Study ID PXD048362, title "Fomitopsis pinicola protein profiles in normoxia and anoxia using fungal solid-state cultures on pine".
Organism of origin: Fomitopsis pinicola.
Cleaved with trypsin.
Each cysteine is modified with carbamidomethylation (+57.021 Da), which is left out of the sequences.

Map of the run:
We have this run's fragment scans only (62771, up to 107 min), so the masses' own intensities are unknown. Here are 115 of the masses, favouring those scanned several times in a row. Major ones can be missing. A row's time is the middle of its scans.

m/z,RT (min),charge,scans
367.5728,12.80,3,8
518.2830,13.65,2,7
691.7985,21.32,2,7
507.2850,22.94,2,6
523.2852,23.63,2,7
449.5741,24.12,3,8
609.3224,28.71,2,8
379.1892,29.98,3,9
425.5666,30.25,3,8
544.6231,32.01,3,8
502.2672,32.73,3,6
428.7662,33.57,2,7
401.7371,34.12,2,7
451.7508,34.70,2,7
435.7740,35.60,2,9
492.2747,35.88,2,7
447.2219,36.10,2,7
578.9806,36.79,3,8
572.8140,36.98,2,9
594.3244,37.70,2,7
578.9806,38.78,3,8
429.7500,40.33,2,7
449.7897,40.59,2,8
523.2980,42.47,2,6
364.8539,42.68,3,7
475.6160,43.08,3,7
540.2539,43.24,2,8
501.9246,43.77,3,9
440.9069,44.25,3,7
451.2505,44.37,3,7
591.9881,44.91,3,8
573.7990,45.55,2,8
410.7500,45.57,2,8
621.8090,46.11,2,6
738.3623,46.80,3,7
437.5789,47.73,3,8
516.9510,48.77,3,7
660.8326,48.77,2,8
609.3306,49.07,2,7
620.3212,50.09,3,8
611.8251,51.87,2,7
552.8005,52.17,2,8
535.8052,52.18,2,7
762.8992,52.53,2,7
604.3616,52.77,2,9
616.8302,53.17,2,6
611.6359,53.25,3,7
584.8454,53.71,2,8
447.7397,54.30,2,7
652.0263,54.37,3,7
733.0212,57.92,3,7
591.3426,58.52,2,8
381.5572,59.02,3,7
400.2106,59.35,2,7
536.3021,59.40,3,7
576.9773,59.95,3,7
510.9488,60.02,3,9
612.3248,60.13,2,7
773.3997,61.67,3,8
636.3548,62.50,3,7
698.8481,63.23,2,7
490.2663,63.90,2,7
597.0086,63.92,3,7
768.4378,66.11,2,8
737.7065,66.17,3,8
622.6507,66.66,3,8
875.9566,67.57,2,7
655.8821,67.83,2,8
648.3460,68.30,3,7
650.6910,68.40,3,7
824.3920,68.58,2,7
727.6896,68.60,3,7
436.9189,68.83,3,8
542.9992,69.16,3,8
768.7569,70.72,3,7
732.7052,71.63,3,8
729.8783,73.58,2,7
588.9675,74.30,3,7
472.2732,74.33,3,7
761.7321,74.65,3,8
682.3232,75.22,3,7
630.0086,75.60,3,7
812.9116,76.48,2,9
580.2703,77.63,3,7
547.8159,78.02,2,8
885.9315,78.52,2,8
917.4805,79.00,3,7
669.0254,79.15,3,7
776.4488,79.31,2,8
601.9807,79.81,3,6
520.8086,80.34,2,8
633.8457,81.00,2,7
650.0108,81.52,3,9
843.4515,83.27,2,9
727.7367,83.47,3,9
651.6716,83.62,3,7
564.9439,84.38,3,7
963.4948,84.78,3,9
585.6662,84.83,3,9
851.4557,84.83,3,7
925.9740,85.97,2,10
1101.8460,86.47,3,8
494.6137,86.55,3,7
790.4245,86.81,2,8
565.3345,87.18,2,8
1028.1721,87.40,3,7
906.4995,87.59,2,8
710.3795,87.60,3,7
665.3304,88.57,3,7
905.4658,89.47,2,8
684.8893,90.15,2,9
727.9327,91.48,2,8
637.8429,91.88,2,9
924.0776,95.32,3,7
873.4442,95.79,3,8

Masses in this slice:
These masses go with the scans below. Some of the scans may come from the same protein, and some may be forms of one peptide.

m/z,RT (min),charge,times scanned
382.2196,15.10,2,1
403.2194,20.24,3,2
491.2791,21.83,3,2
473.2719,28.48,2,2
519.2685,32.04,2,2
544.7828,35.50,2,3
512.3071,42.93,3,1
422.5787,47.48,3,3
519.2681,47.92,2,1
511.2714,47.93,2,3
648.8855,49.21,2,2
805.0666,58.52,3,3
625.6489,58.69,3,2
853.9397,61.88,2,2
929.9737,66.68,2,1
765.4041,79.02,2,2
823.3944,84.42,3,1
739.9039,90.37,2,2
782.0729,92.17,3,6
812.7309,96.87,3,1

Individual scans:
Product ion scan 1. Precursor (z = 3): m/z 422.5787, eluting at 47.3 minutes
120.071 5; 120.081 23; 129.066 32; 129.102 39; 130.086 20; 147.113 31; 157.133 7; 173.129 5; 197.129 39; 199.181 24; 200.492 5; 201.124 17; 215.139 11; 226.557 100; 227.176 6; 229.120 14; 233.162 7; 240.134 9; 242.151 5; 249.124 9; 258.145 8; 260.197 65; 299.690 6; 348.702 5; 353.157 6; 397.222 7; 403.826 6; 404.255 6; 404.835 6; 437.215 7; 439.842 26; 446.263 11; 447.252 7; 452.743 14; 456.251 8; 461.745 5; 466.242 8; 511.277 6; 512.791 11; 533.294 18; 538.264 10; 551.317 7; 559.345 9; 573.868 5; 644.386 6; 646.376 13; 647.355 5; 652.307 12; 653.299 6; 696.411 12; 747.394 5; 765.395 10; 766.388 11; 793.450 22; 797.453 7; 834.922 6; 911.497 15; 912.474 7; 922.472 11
Possible sequences:
* GALLNTHLADLK, probability 99%
Ion assignments:
129.066 b2
129.102 y1-H2O
130.086 y1-NH3
147.113 y1
242.151 b3
260.197 y2
348.702 y6^2
353.157 int(NTH)
437.215 int(HLAD)
446.263 y4
447.252 y8-H2O^2
456.251 y8^2
466.242 int(LNTH)
512.791 y9^2
559.345 y5
696.411 y6
797.453 y7
911.497 y8

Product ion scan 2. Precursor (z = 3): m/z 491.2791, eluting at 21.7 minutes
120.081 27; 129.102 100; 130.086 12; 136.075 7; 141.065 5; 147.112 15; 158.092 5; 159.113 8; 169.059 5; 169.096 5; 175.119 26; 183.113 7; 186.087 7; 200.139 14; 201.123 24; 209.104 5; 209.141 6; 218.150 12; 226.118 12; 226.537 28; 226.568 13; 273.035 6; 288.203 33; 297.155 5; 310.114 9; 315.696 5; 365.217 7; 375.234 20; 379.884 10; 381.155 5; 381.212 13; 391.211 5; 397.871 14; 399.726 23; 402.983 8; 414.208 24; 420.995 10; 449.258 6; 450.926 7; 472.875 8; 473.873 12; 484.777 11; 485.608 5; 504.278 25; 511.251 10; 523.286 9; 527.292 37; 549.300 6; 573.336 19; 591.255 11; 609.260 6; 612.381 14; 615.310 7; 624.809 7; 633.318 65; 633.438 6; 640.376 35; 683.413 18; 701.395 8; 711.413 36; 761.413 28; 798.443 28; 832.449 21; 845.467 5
Possible sequences:
* RQELLAKEESLR, probability 99%
Ion assignments:
158.092 y1-NH3
175.119 y1
183.113 int(SL-H2O)
200.139 int(AK)
201.123 int(SL)
288.203 y2
375.234 y3
381.212 y6^2
414.208 b3
484.777 b8^2
485.608 precursor-NH3^3
504.278 y4
527.292 b4
549.300 b9^2
612.381 a5
615.310 y5-H2O
633.318 y5
640.376 b5
683.413 a6
711.413 b6
761.413 y6
832.449 y7

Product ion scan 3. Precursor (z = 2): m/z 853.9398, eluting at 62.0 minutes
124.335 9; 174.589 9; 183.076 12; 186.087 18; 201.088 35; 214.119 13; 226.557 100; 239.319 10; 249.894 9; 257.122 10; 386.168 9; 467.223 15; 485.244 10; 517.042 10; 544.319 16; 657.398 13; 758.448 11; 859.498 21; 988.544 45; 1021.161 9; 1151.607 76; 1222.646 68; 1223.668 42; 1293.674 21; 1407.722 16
Possible sequences:
* EAVNAAYETTLAQGLR, probability 99%
Ion assignments:
183.076 b2-H2O
186.087 int(NA)
201.088 b2
214.119 int(VN)
257.122 int(NAA)
467.223 b5-H2O
485.244 b5
544.319 y5
657.398 y6
758.448 y7
859.498 y8
988.544 y9
1151.607 y10
1222.646 y11
1293.674 y12
1407.722 y13

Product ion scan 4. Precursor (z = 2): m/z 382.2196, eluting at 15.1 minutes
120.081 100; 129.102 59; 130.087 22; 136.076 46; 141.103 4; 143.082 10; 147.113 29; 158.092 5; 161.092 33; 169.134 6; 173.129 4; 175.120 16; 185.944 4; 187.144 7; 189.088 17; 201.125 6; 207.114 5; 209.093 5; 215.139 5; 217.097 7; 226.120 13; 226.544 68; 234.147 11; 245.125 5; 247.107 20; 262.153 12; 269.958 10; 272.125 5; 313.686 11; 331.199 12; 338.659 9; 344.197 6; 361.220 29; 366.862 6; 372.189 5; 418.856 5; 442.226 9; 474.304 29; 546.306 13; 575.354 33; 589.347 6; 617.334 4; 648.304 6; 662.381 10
Possible sequences:
* TSTLVSR, probability 98%
Ion assignments:
158.092 y1-NH3
161.092 a2
175.120 y1
189.088 b2
245.125 y2-NH3
262.153 y2
272.125 b3-H2O
344.197 y3-NH3
361.220 y3
474.304 y4
575.354 y5
662.381 y6

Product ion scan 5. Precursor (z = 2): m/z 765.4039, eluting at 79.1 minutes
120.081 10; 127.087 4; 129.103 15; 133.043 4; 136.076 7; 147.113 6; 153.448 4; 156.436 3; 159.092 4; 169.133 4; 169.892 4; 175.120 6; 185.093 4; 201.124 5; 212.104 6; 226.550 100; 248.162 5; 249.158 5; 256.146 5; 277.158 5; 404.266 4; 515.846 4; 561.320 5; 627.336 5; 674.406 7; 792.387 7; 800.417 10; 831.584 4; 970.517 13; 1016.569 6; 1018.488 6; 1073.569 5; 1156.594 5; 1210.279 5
Possible sequences:
* IYPWGIVEVDNPK, probability 90%
Ion assignments:
129.103 y1-H2O
136.076 immonium Y
147.113 y1
159.092 immonium W
249.158 a2
277.158 b2
627.336 y11^2
800.417 y7
970.517 y9
1156.594 y10
Probably mixed in: KIWCFGPETTGPNMLVDVTK, charge 3, m/z 765.05; its peaks: y2 248.162, y6 674.406, b6 792.387, b8 1018.488, y10 1073.569

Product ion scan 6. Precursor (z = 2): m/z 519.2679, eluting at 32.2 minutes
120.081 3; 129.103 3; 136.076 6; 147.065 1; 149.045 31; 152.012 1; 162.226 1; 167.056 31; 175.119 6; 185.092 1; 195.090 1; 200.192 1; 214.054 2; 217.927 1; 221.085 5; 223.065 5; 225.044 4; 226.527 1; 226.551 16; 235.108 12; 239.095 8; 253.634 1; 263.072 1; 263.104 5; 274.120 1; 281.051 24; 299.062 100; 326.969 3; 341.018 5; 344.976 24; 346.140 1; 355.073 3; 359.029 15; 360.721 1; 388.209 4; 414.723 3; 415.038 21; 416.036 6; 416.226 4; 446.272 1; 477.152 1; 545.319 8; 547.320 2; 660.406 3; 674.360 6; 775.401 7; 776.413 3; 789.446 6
Possible sequences:
* TM(ox)ELTLTGR, probability 90%
Ion assignments:
175.119 y1
185.092 b2-CH4SO
446.272 y4
547.320 y5
660.406 y6
789.446 y7

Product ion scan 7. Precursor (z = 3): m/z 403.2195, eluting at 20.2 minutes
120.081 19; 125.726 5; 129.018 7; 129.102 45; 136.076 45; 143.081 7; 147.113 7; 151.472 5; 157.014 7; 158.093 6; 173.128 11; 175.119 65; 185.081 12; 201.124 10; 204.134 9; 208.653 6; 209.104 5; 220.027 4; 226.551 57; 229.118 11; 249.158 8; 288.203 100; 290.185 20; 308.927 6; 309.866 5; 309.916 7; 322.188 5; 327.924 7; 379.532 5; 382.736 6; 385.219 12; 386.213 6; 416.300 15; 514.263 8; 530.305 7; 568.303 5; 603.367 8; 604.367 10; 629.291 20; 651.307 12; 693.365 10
Possible sequences:
* RLDEDYKLR, probability 99%
Ion assignments:
136.076 immonium Y
158.093 y1-NH3
175.119 y1
201.124 int(LD-CO)
208.653 y3^2
229.118 int(LD)
288.203 y2
290.185 y4^2
385.219 b3
416.300 y3
514.263 b4
629.291 b5

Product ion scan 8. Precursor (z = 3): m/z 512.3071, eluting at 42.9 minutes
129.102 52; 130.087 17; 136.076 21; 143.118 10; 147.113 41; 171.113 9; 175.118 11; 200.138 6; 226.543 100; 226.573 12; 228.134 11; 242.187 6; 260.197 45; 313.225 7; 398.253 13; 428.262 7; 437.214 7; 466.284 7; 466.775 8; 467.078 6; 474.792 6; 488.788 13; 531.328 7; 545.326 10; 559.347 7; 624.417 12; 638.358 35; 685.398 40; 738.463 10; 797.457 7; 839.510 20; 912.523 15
Relative to scan 1, the neutral mass is about 269.19 Da heavier. Shared peaks include scan 1's y1, y2, y5 and y7. Shifted by that mass: scan 1's b2 to 398.253 (b4 here).
Possible sequences:
* LRGALLNTHLADLK, probability 99%
Ion assignments:
129.102 y1-H2O
130.087 y1-NH3
147.113 y1
242.187 y2-H2O
260.197 y2
398.253 b4
437.214 int(HLAD)
488.788 b9^2
545.326 b10^2
559.347 y5
624.417 b6
638.358 b12^2
738.463 b7
797.457 y7
839.510 b8

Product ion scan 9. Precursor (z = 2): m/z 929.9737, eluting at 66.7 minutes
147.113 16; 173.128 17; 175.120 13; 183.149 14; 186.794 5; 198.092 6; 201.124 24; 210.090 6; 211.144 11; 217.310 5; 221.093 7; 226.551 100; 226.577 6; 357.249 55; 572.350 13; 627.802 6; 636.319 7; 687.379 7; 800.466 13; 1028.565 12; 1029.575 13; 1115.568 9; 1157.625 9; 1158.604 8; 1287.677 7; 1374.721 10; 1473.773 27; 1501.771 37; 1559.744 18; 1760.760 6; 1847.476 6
Possible sequences:
* SIVGSEEEVEIDGQLVR, probability 99%
Ion assignments:
173.128 a2
175.120 y1
201.124 b2
572.350 y5
687.379 y6
800.466 y7
1028.565 y9
1029.575 y9 isotope
1157.625 y10
1559.744 y14

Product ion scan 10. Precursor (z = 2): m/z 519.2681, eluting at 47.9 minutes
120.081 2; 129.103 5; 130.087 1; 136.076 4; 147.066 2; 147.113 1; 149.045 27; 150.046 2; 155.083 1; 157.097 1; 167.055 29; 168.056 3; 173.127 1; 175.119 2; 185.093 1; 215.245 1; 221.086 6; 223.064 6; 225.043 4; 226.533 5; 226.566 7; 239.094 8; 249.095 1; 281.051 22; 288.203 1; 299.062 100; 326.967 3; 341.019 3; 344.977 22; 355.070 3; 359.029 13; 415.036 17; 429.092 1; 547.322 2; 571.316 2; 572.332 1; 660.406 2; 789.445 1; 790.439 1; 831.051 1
The same precursor as scan 6, but 16 min later. The peaks in common include scan 6's y1, y5, y6 and y7.
Possible sequences:
* TM(ox)ELTLTGR, probability 90%
Ion assignments:
175.119 y1
185.093 b2-CH4SO
249.095 b2
547.322 y5
660.406 y6
789.445 y7

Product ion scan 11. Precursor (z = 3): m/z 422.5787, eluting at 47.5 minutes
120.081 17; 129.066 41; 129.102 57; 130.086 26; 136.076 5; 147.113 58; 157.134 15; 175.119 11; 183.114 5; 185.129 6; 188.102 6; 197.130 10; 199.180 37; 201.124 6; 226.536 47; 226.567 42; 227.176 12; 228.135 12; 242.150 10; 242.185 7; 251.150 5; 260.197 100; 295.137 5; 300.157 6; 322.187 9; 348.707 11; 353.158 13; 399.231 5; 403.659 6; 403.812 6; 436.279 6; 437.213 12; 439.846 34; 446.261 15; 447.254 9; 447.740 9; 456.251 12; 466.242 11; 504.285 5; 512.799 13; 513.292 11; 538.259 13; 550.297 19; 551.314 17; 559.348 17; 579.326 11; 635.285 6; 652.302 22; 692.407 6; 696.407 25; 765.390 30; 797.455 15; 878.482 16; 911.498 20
Same precursor as scan 1 and at about the same time. The peaks in common include scan 1's y4, y5, y6, y6^2, y7, y8, y8^2 and y9^2.
Possible sequences:
* GALLNTHLADLK, probability 99%
Ion assignments:
129.066 b2
129.102 y1-H2O
130.086 y1-NH3
147.113 y1
157.134 int(AL-CO)
185.129 int(AL)
199.180 int(LL-CO)
227.176 int(LL)
228.135 int(LN)
242.150 b3
242.185 y2-H2O
251.150 int(HL)
260.197 y2
300.157 int(LAD)
322.187 int(HLA)
348.707 y6^2
353.158 int(NTH)
399.231 y7^2
437.213 int(HLAD)
446.261 y4
447.254 y8-H2O^2
447.740 y8-NH3^2
456.251 y8^2
466.242 int(LNTH)
504.285 y9-NH3^2
512.799 y9^2
551.314 b11-H2O^2
559.348 y5
696.407 y6
797.455 y7
911.498 y8

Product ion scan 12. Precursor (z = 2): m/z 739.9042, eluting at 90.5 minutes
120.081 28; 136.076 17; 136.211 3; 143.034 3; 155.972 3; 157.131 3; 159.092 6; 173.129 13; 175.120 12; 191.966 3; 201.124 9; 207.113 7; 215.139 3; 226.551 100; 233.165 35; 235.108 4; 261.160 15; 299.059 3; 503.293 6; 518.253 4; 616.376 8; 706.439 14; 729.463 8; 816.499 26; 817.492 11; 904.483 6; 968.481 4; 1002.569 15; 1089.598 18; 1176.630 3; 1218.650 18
Possible sequences:
* FLESWSLLTQVR, probability 99%
Ion assignments:
120.081 immonium F
159.092 immonium W
173.129 int(SL-CO)
175.120 y1
201.124 int(SL)
215.139 int(LT)
233.165 a2
261.160 b2
503.293 y4
616.376 y5
729.463 y6
816.499 y7
1002.569 y8
1089.598 y9
1218.650 y10

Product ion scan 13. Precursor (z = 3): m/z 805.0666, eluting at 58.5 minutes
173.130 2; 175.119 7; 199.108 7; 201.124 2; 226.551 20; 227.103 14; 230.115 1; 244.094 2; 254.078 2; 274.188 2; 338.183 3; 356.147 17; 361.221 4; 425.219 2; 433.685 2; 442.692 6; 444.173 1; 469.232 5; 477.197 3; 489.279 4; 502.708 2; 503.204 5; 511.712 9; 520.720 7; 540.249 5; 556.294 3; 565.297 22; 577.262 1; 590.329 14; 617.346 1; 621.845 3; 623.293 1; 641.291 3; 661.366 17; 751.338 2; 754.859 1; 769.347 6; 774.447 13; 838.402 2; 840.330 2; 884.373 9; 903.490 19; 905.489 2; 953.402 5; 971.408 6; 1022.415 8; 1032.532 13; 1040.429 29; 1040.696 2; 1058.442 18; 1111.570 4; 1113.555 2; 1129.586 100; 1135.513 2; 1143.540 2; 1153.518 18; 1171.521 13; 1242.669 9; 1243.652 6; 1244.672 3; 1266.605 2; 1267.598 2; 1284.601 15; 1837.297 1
Possible sequences:
* TVHSDTQDSSILPEELATQSVR, probability 99%
Ion assignments:
173.130 a2
175.119 y1
199.108 int(PE-CO)
201.124 b2
227.103 int(PE)
230.115 int(TQ)
244.094 int(QD)
274.188 y2
338.183 b3
356.147 int(PEE)
361.221 y3
425.219 b4
433.685 b8-H2O^2
442.692 b8^2
469.232 int(LPEE)
477.197 b9-H2O^2
489.279 y4
520.720 b10-H2O^2
556.294 y10-H2O^2
565.297 y10^2
577.262 b11-H2O^2
590.329 y5
621.845 y11^2
641.291 b6
661.366 y6
751.338 b7-H2O
769.347 b7
774.447 y7
884.373 b8
903.490 y8
953.402 b9-H2O
971.408 b9
1032.532 y9
1040.429 b10-H2O
1058.442 b10
1111.570 y10-H2O
1129.586 y10
1153.518 b11-H2O
1171.521 b11
1242.669 y11
1266.605 b12-H2O
1267.598 b12-H2O isotope
1284.601 b12

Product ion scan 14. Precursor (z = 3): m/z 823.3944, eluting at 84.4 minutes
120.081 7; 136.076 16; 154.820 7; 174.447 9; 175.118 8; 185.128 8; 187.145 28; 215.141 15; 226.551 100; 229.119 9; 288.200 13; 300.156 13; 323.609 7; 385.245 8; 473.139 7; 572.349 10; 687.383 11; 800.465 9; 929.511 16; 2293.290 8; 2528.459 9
Against scan 9, the neutral mass is about 609.23 Da heavier. Recurring here: scan 9's y1, y5, y6 and y7.
Possible sequences:
* AM(ox)M(ox)PFSIVGSEEEVEIDGQLVR, probability 60%
* another sequence or form, probability 40%
Ion assignments:
120.081 immonium F
175.118 y1
572.349 y5
687.383 y6
800.465 y7
929.511 y8

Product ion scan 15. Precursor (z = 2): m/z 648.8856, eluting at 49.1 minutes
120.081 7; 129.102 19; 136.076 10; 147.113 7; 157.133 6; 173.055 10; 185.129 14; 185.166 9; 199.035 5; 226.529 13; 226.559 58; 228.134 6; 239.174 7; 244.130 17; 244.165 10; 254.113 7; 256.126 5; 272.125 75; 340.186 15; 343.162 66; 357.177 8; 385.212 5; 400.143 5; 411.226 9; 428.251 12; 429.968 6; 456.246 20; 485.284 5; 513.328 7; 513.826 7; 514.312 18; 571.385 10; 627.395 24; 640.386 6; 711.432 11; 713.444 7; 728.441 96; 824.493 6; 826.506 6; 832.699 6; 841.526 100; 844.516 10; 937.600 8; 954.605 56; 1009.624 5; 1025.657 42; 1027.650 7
Possible sequences:
* DGVALITLNRPK, probability 99%
Ion assignments:
129.102 y1-H2O
147.113 y1
157.133 int(AL-CO)
173.055 b2
185.129 int(AL)
228.134 int(LN)
244.130 a3
244.165 y2
254.113 b3-H2O
272.125 b3
343.162 b4
428.251 a5
456.246 b5
485.284 int(TLNR)
513.328 y9^2
513.826 y9^2 isotope
514.312 y4
627.395 y5
728.441 y6
824.493 y7-NH3
841.526 y7
954.605 y8
1025.657 y9

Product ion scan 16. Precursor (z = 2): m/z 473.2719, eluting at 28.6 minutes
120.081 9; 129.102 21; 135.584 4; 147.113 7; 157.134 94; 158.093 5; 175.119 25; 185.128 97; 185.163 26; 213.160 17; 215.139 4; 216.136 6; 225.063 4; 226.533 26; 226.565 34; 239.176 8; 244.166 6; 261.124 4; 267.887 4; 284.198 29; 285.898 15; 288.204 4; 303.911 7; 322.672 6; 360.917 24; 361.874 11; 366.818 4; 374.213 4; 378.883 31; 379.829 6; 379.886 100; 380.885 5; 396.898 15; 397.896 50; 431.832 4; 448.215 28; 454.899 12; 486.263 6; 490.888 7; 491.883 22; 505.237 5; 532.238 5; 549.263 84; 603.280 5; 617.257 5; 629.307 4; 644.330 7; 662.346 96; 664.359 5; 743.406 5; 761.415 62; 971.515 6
Possible sequences:
* ALVLTGSER, probability 99%
Ion assignments:
157.134 a2
158.093 y1-NH3
175.119 y1
185.128 b2
185.163 int(LV-CO)
213.160 int(LV)
215.139 int(LT)
284.198 b3
322.672 y6-H2O^2
448.215 y4
532.238 y5-NH3
549.263 y5
644.330 y6-H2O
662.346 y6
743.406 y7-H2O
761.415 y7

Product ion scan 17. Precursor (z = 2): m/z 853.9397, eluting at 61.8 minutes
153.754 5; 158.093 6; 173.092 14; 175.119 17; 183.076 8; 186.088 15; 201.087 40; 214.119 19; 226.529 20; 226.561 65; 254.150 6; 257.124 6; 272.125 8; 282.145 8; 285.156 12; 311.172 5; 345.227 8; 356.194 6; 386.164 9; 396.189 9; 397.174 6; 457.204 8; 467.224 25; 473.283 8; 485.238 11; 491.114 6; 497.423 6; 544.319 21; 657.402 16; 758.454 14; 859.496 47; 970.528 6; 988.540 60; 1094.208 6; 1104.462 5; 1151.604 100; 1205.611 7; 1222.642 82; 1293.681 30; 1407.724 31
The same precursor as scan 3 and at about the same time. The peaks in common include that scan's y6, y7, y8, y9, y10, y11, y12 and y13.
Possible sequences:
* EAVNAAYETTLAQGLR, probability 99%
Ion assignments:
158.093 y1-NH3
173.092 a2
175.119 y1
183.076 b2-H2O
186.088 int(NA)
201.087 b2
214.119 int(VN)
257.124 int(NAA)
282.145 b3-H2O
285.156 int(AVN)
345.227 y3
356.194 int(AVNA)
396.189 b4-H2O
397.174 b4-NH3
467.224 b5-H2O
473.283 y4
485.238 b5
544.319 y5
657.402 y6
758.454 y7
859.496 y8
970.528 y9-H2O
988.540 y9
1151.604 y10
1205.611 y11-NH3
1222.642 y11
1293.681 y12
1407.724 y13

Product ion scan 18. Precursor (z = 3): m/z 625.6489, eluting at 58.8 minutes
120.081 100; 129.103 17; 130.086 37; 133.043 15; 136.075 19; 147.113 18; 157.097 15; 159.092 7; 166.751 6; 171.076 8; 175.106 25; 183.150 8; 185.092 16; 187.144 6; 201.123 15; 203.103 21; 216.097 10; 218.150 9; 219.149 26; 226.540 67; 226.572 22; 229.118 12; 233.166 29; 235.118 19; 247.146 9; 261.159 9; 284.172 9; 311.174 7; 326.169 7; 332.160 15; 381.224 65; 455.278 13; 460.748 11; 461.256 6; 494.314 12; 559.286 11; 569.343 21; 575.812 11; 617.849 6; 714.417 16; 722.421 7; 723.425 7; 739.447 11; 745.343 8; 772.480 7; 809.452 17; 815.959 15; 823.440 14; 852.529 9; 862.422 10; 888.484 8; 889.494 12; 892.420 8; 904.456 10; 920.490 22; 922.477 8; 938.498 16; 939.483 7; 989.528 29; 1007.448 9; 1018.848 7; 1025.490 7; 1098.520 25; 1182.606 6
Possible sequences:
* TTFVNTLCESEVLPHK, probability 99%
Ion assignments:
120.081 immonium F
129.103 y1-H2O
130.086 y1-NH3
133.043 immonium C(cam)
147.113 y1
175.106 a2
185.092 b2-H2O
201.123 int(EV-CO)
203.103 b2
216.097 int(NT)
219.149 int(FV-CO)
229.118 int(EV)
235.118 int(PH)
247.146 int(FV)
284.172 y2
332.160 b3-H2O
381.224 y3
460.748 y8-H2O^2
494.314 y4
722.421 y6
809.452 y7
920.490 y8-H2O
938.498 y8
1098.520 y9

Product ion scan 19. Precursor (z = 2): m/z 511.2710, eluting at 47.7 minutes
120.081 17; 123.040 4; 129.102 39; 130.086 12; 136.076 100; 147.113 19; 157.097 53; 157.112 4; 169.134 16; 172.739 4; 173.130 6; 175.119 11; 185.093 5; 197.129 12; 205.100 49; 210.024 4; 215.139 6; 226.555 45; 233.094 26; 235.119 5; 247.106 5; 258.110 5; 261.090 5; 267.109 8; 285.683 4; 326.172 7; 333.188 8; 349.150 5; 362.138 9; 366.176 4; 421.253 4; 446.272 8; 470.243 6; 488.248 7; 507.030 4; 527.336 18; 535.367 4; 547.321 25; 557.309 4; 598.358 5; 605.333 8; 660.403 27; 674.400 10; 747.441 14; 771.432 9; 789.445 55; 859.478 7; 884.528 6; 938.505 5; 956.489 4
Compared with scan 6, this peptide measures about 15.99 Da lighter. Recurring here: that scan's y1, y4, y5, y6 and y7.
Possible sequences:
* TMELTLTGR, probability 99%
Ion assignments:
175.119 y1
205.100 a2
233.094 b2
333.188 y3
362.138 b3
446.272 y4
547.321 y5
660.403 y6
771.432 y7-H2O
789.445 y7

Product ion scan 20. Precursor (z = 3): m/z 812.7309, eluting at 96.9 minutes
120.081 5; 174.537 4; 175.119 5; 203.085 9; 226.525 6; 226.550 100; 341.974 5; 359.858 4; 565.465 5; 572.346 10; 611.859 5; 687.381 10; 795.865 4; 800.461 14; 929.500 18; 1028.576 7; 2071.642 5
Compared with scan 9, the neutral mass is about 577.24 Da heavier. The peaks in common include scan 9's y1, y5, y6, y7 and y9.
Possible sequences:
* AMMPFSIVGSEEEVEIDGQLVR, probability 90%
Ion assignments:
120.081 immonium F
175.119 y1
203.085 b2
572.346 y5
687.381 y6
800.461 y7
929.500 y8
1028.576 y9

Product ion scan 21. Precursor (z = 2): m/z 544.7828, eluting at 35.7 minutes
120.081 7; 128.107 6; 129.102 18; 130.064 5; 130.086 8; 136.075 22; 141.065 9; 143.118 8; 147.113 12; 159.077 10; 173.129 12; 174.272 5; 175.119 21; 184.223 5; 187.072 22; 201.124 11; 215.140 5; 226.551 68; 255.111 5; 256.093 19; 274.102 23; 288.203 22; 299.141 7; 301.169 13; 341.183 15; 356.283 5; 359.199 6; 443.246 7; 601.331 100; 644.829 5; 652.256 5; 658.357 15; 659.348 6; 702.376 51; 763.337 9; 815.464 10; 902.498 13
Possible sequences:
* ADSLTPSELR, probability 99%
Ion assignments:
159.077 a2
173.129 int(SL-CO)
175.119 y1
187.072 b2
201.124 int(SL)
215.140 int(LT)
256.093 b3-H2O
274.102 b3
288.203 y2
301.169 y5^2
601.331 y5
702.376 y6
815.464 y7
902.498 y8

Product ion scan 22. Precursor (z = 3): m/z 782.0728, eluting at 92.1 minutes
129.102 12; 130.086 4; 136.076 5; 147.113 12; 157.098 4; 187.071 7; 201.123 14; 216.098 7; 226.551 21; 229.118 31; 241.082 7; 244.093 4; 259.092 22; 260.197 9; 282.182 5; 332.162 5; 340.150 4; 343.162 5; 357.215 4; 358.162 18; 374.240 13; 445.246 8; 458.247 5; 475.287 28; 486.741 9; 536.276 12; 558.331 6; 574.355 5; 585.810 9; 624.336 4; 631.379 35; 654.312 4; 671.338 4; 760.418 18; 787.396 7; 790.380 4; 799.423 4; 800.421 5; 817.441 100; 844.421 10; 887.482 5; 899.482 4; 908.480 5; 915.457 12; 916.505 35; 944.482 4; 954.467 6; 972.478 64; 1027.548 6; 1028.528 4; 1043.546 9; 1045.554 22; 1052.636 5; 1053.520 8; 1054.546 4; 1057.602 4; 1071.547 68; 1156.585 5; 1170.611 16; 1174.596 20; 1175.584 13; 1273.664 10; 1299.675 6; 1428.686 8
Possible sequences: unassigned

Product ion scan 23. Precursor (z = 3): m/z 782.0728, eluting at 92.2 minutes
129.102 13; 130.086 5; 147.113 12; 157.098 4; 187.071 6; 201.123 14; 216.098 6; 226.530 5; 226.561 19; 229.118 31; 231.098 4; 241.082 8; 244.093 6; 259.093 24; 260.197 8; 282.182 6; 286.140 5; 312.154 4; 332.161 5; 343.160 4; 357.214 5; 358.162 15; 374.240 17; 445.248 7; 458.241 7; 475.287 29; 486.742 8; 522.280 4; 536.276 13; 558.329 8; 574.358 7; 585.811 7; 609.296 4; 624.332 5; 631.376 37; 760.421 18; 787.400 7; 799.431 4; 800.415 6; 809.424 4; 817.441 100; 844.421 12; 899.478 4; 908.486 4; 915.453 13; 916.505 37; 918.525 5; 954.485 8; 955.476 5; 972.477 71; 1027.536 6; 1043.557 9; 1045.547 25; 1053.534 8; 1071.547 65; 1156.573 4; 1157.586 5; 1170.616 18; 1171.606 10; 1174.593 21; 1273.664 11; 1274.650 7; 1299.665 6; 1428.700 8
Possible sequences: not identified

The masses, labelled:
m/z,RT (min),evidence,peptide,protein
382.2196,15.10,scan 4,TSTLVSR,Sec1-like protein (A0A165TC91)
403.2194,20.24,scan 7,RLDEDYKLR,Sec1-like protein (A0A165TC91)
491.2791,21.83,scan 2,RQELLAKEESLR,Septin-type G domain-containing protein (S8EGC6)
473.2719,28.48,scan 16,ALVLTGSER,"Probable enoyl-CoA hydratase, mitochondrial (S8F3B0)"
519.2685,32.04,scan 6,TM(ox)ELTLTGR,"Probable enoyl-CoA hydratase, mitochondrial (S8F3B0)"
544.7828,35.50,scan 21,ADSLTPSELR,Septin-type G domain-containing protein (S8EGC6)
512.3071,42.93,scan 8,LRGALLNTHLADLK,Septin-type G domain-containing protein (S8EGC6)
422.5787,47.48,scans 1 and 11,GALLNTHLADLK,Septin-type G domain-containing protein (S8EGC6)
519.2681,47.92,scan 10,TM(ox)ELTLTGR,"Probable enoyl-CoA hydratase, mitochondrial (S8F3B0)"
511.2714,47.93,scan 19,TMELTLTGR,"Probable enoyl-CoA hydratase, mitochondrial (S8F3B0)"
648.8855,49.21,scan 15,DGVALITLNRPK,"Probable enoyl-CoA hydratase, mitochondrial (S8F3B0)"
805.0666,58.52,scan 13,TVHSDTQDSSILPEELATQSVR,Septin-type G domain-containing protein (S8EGC6)
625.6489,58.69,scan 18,TTFVNTLCESEVLPHK,Septin-type G domain-containing protein (S8EGC6)
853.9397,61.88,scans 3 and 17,EAVNAAYETTLAQGLR,"Probable enoyl-CoA hydratase, mitochondrial (S8F3B0)"
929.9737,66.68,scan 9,SIVGSEEEVEIDGQLVR,Septin-type G domain-containing protein (S8EGC6)
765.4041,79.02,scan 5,IYPWGIVEVDNPK,Septin-type G domain-containing protein (S8EGC6)
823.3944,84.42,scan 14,AM(ox)M(ox)PFSIVGSEEEVEIDGQLVR (uncertain),"Septin-type G domain-containing protein (S8EGC6), if the peptide is right"
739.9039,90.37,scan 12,FLESWSLLTQVR,"Probable enoyl-CoA hydratase, mitochondrial (S8F3B0)"
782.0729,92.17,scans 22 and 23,unknown,-
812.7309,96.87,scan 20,AMMPFSIVGSEEEVEIDGQLVR,Septin-type G domain-containing protein (S8EGC6)

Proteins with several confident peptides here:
- Scans 1, 2, 5, 8, 9, 11, 13, 18, 20 and 21: 9 peptides of Septin-type G domain-containing protein (FOMPIDRAFT_1021904, S8EGC6, Fomitopsis schrenkii). These scans cover residues 31-46, 166-175, 215-236, 239-251, 258-271, 290-311 and 339-350 of its 367 residues. Scan 14 may belong here too.
- Scans 3, 6, 10, 12, 15, 16, 17 and 19: 5 peptides of Probable enoyl-CoA hydratase, mitochondrial (FOMPIDRAFT_1026546, S8F3B0, Fomitopsis schrenkii). These scans cover residues 16-27, 55-63, 87-98, 159-167 and 211-226 of its 259 residues.
- Scans 4 and 7: 2 peptides of Sec1-like protein (DAEQUDRAFT_703524, A0A165TC91, Daedalea quercina). These scans cover residues 129-135 and 344-352 of its 691 residues.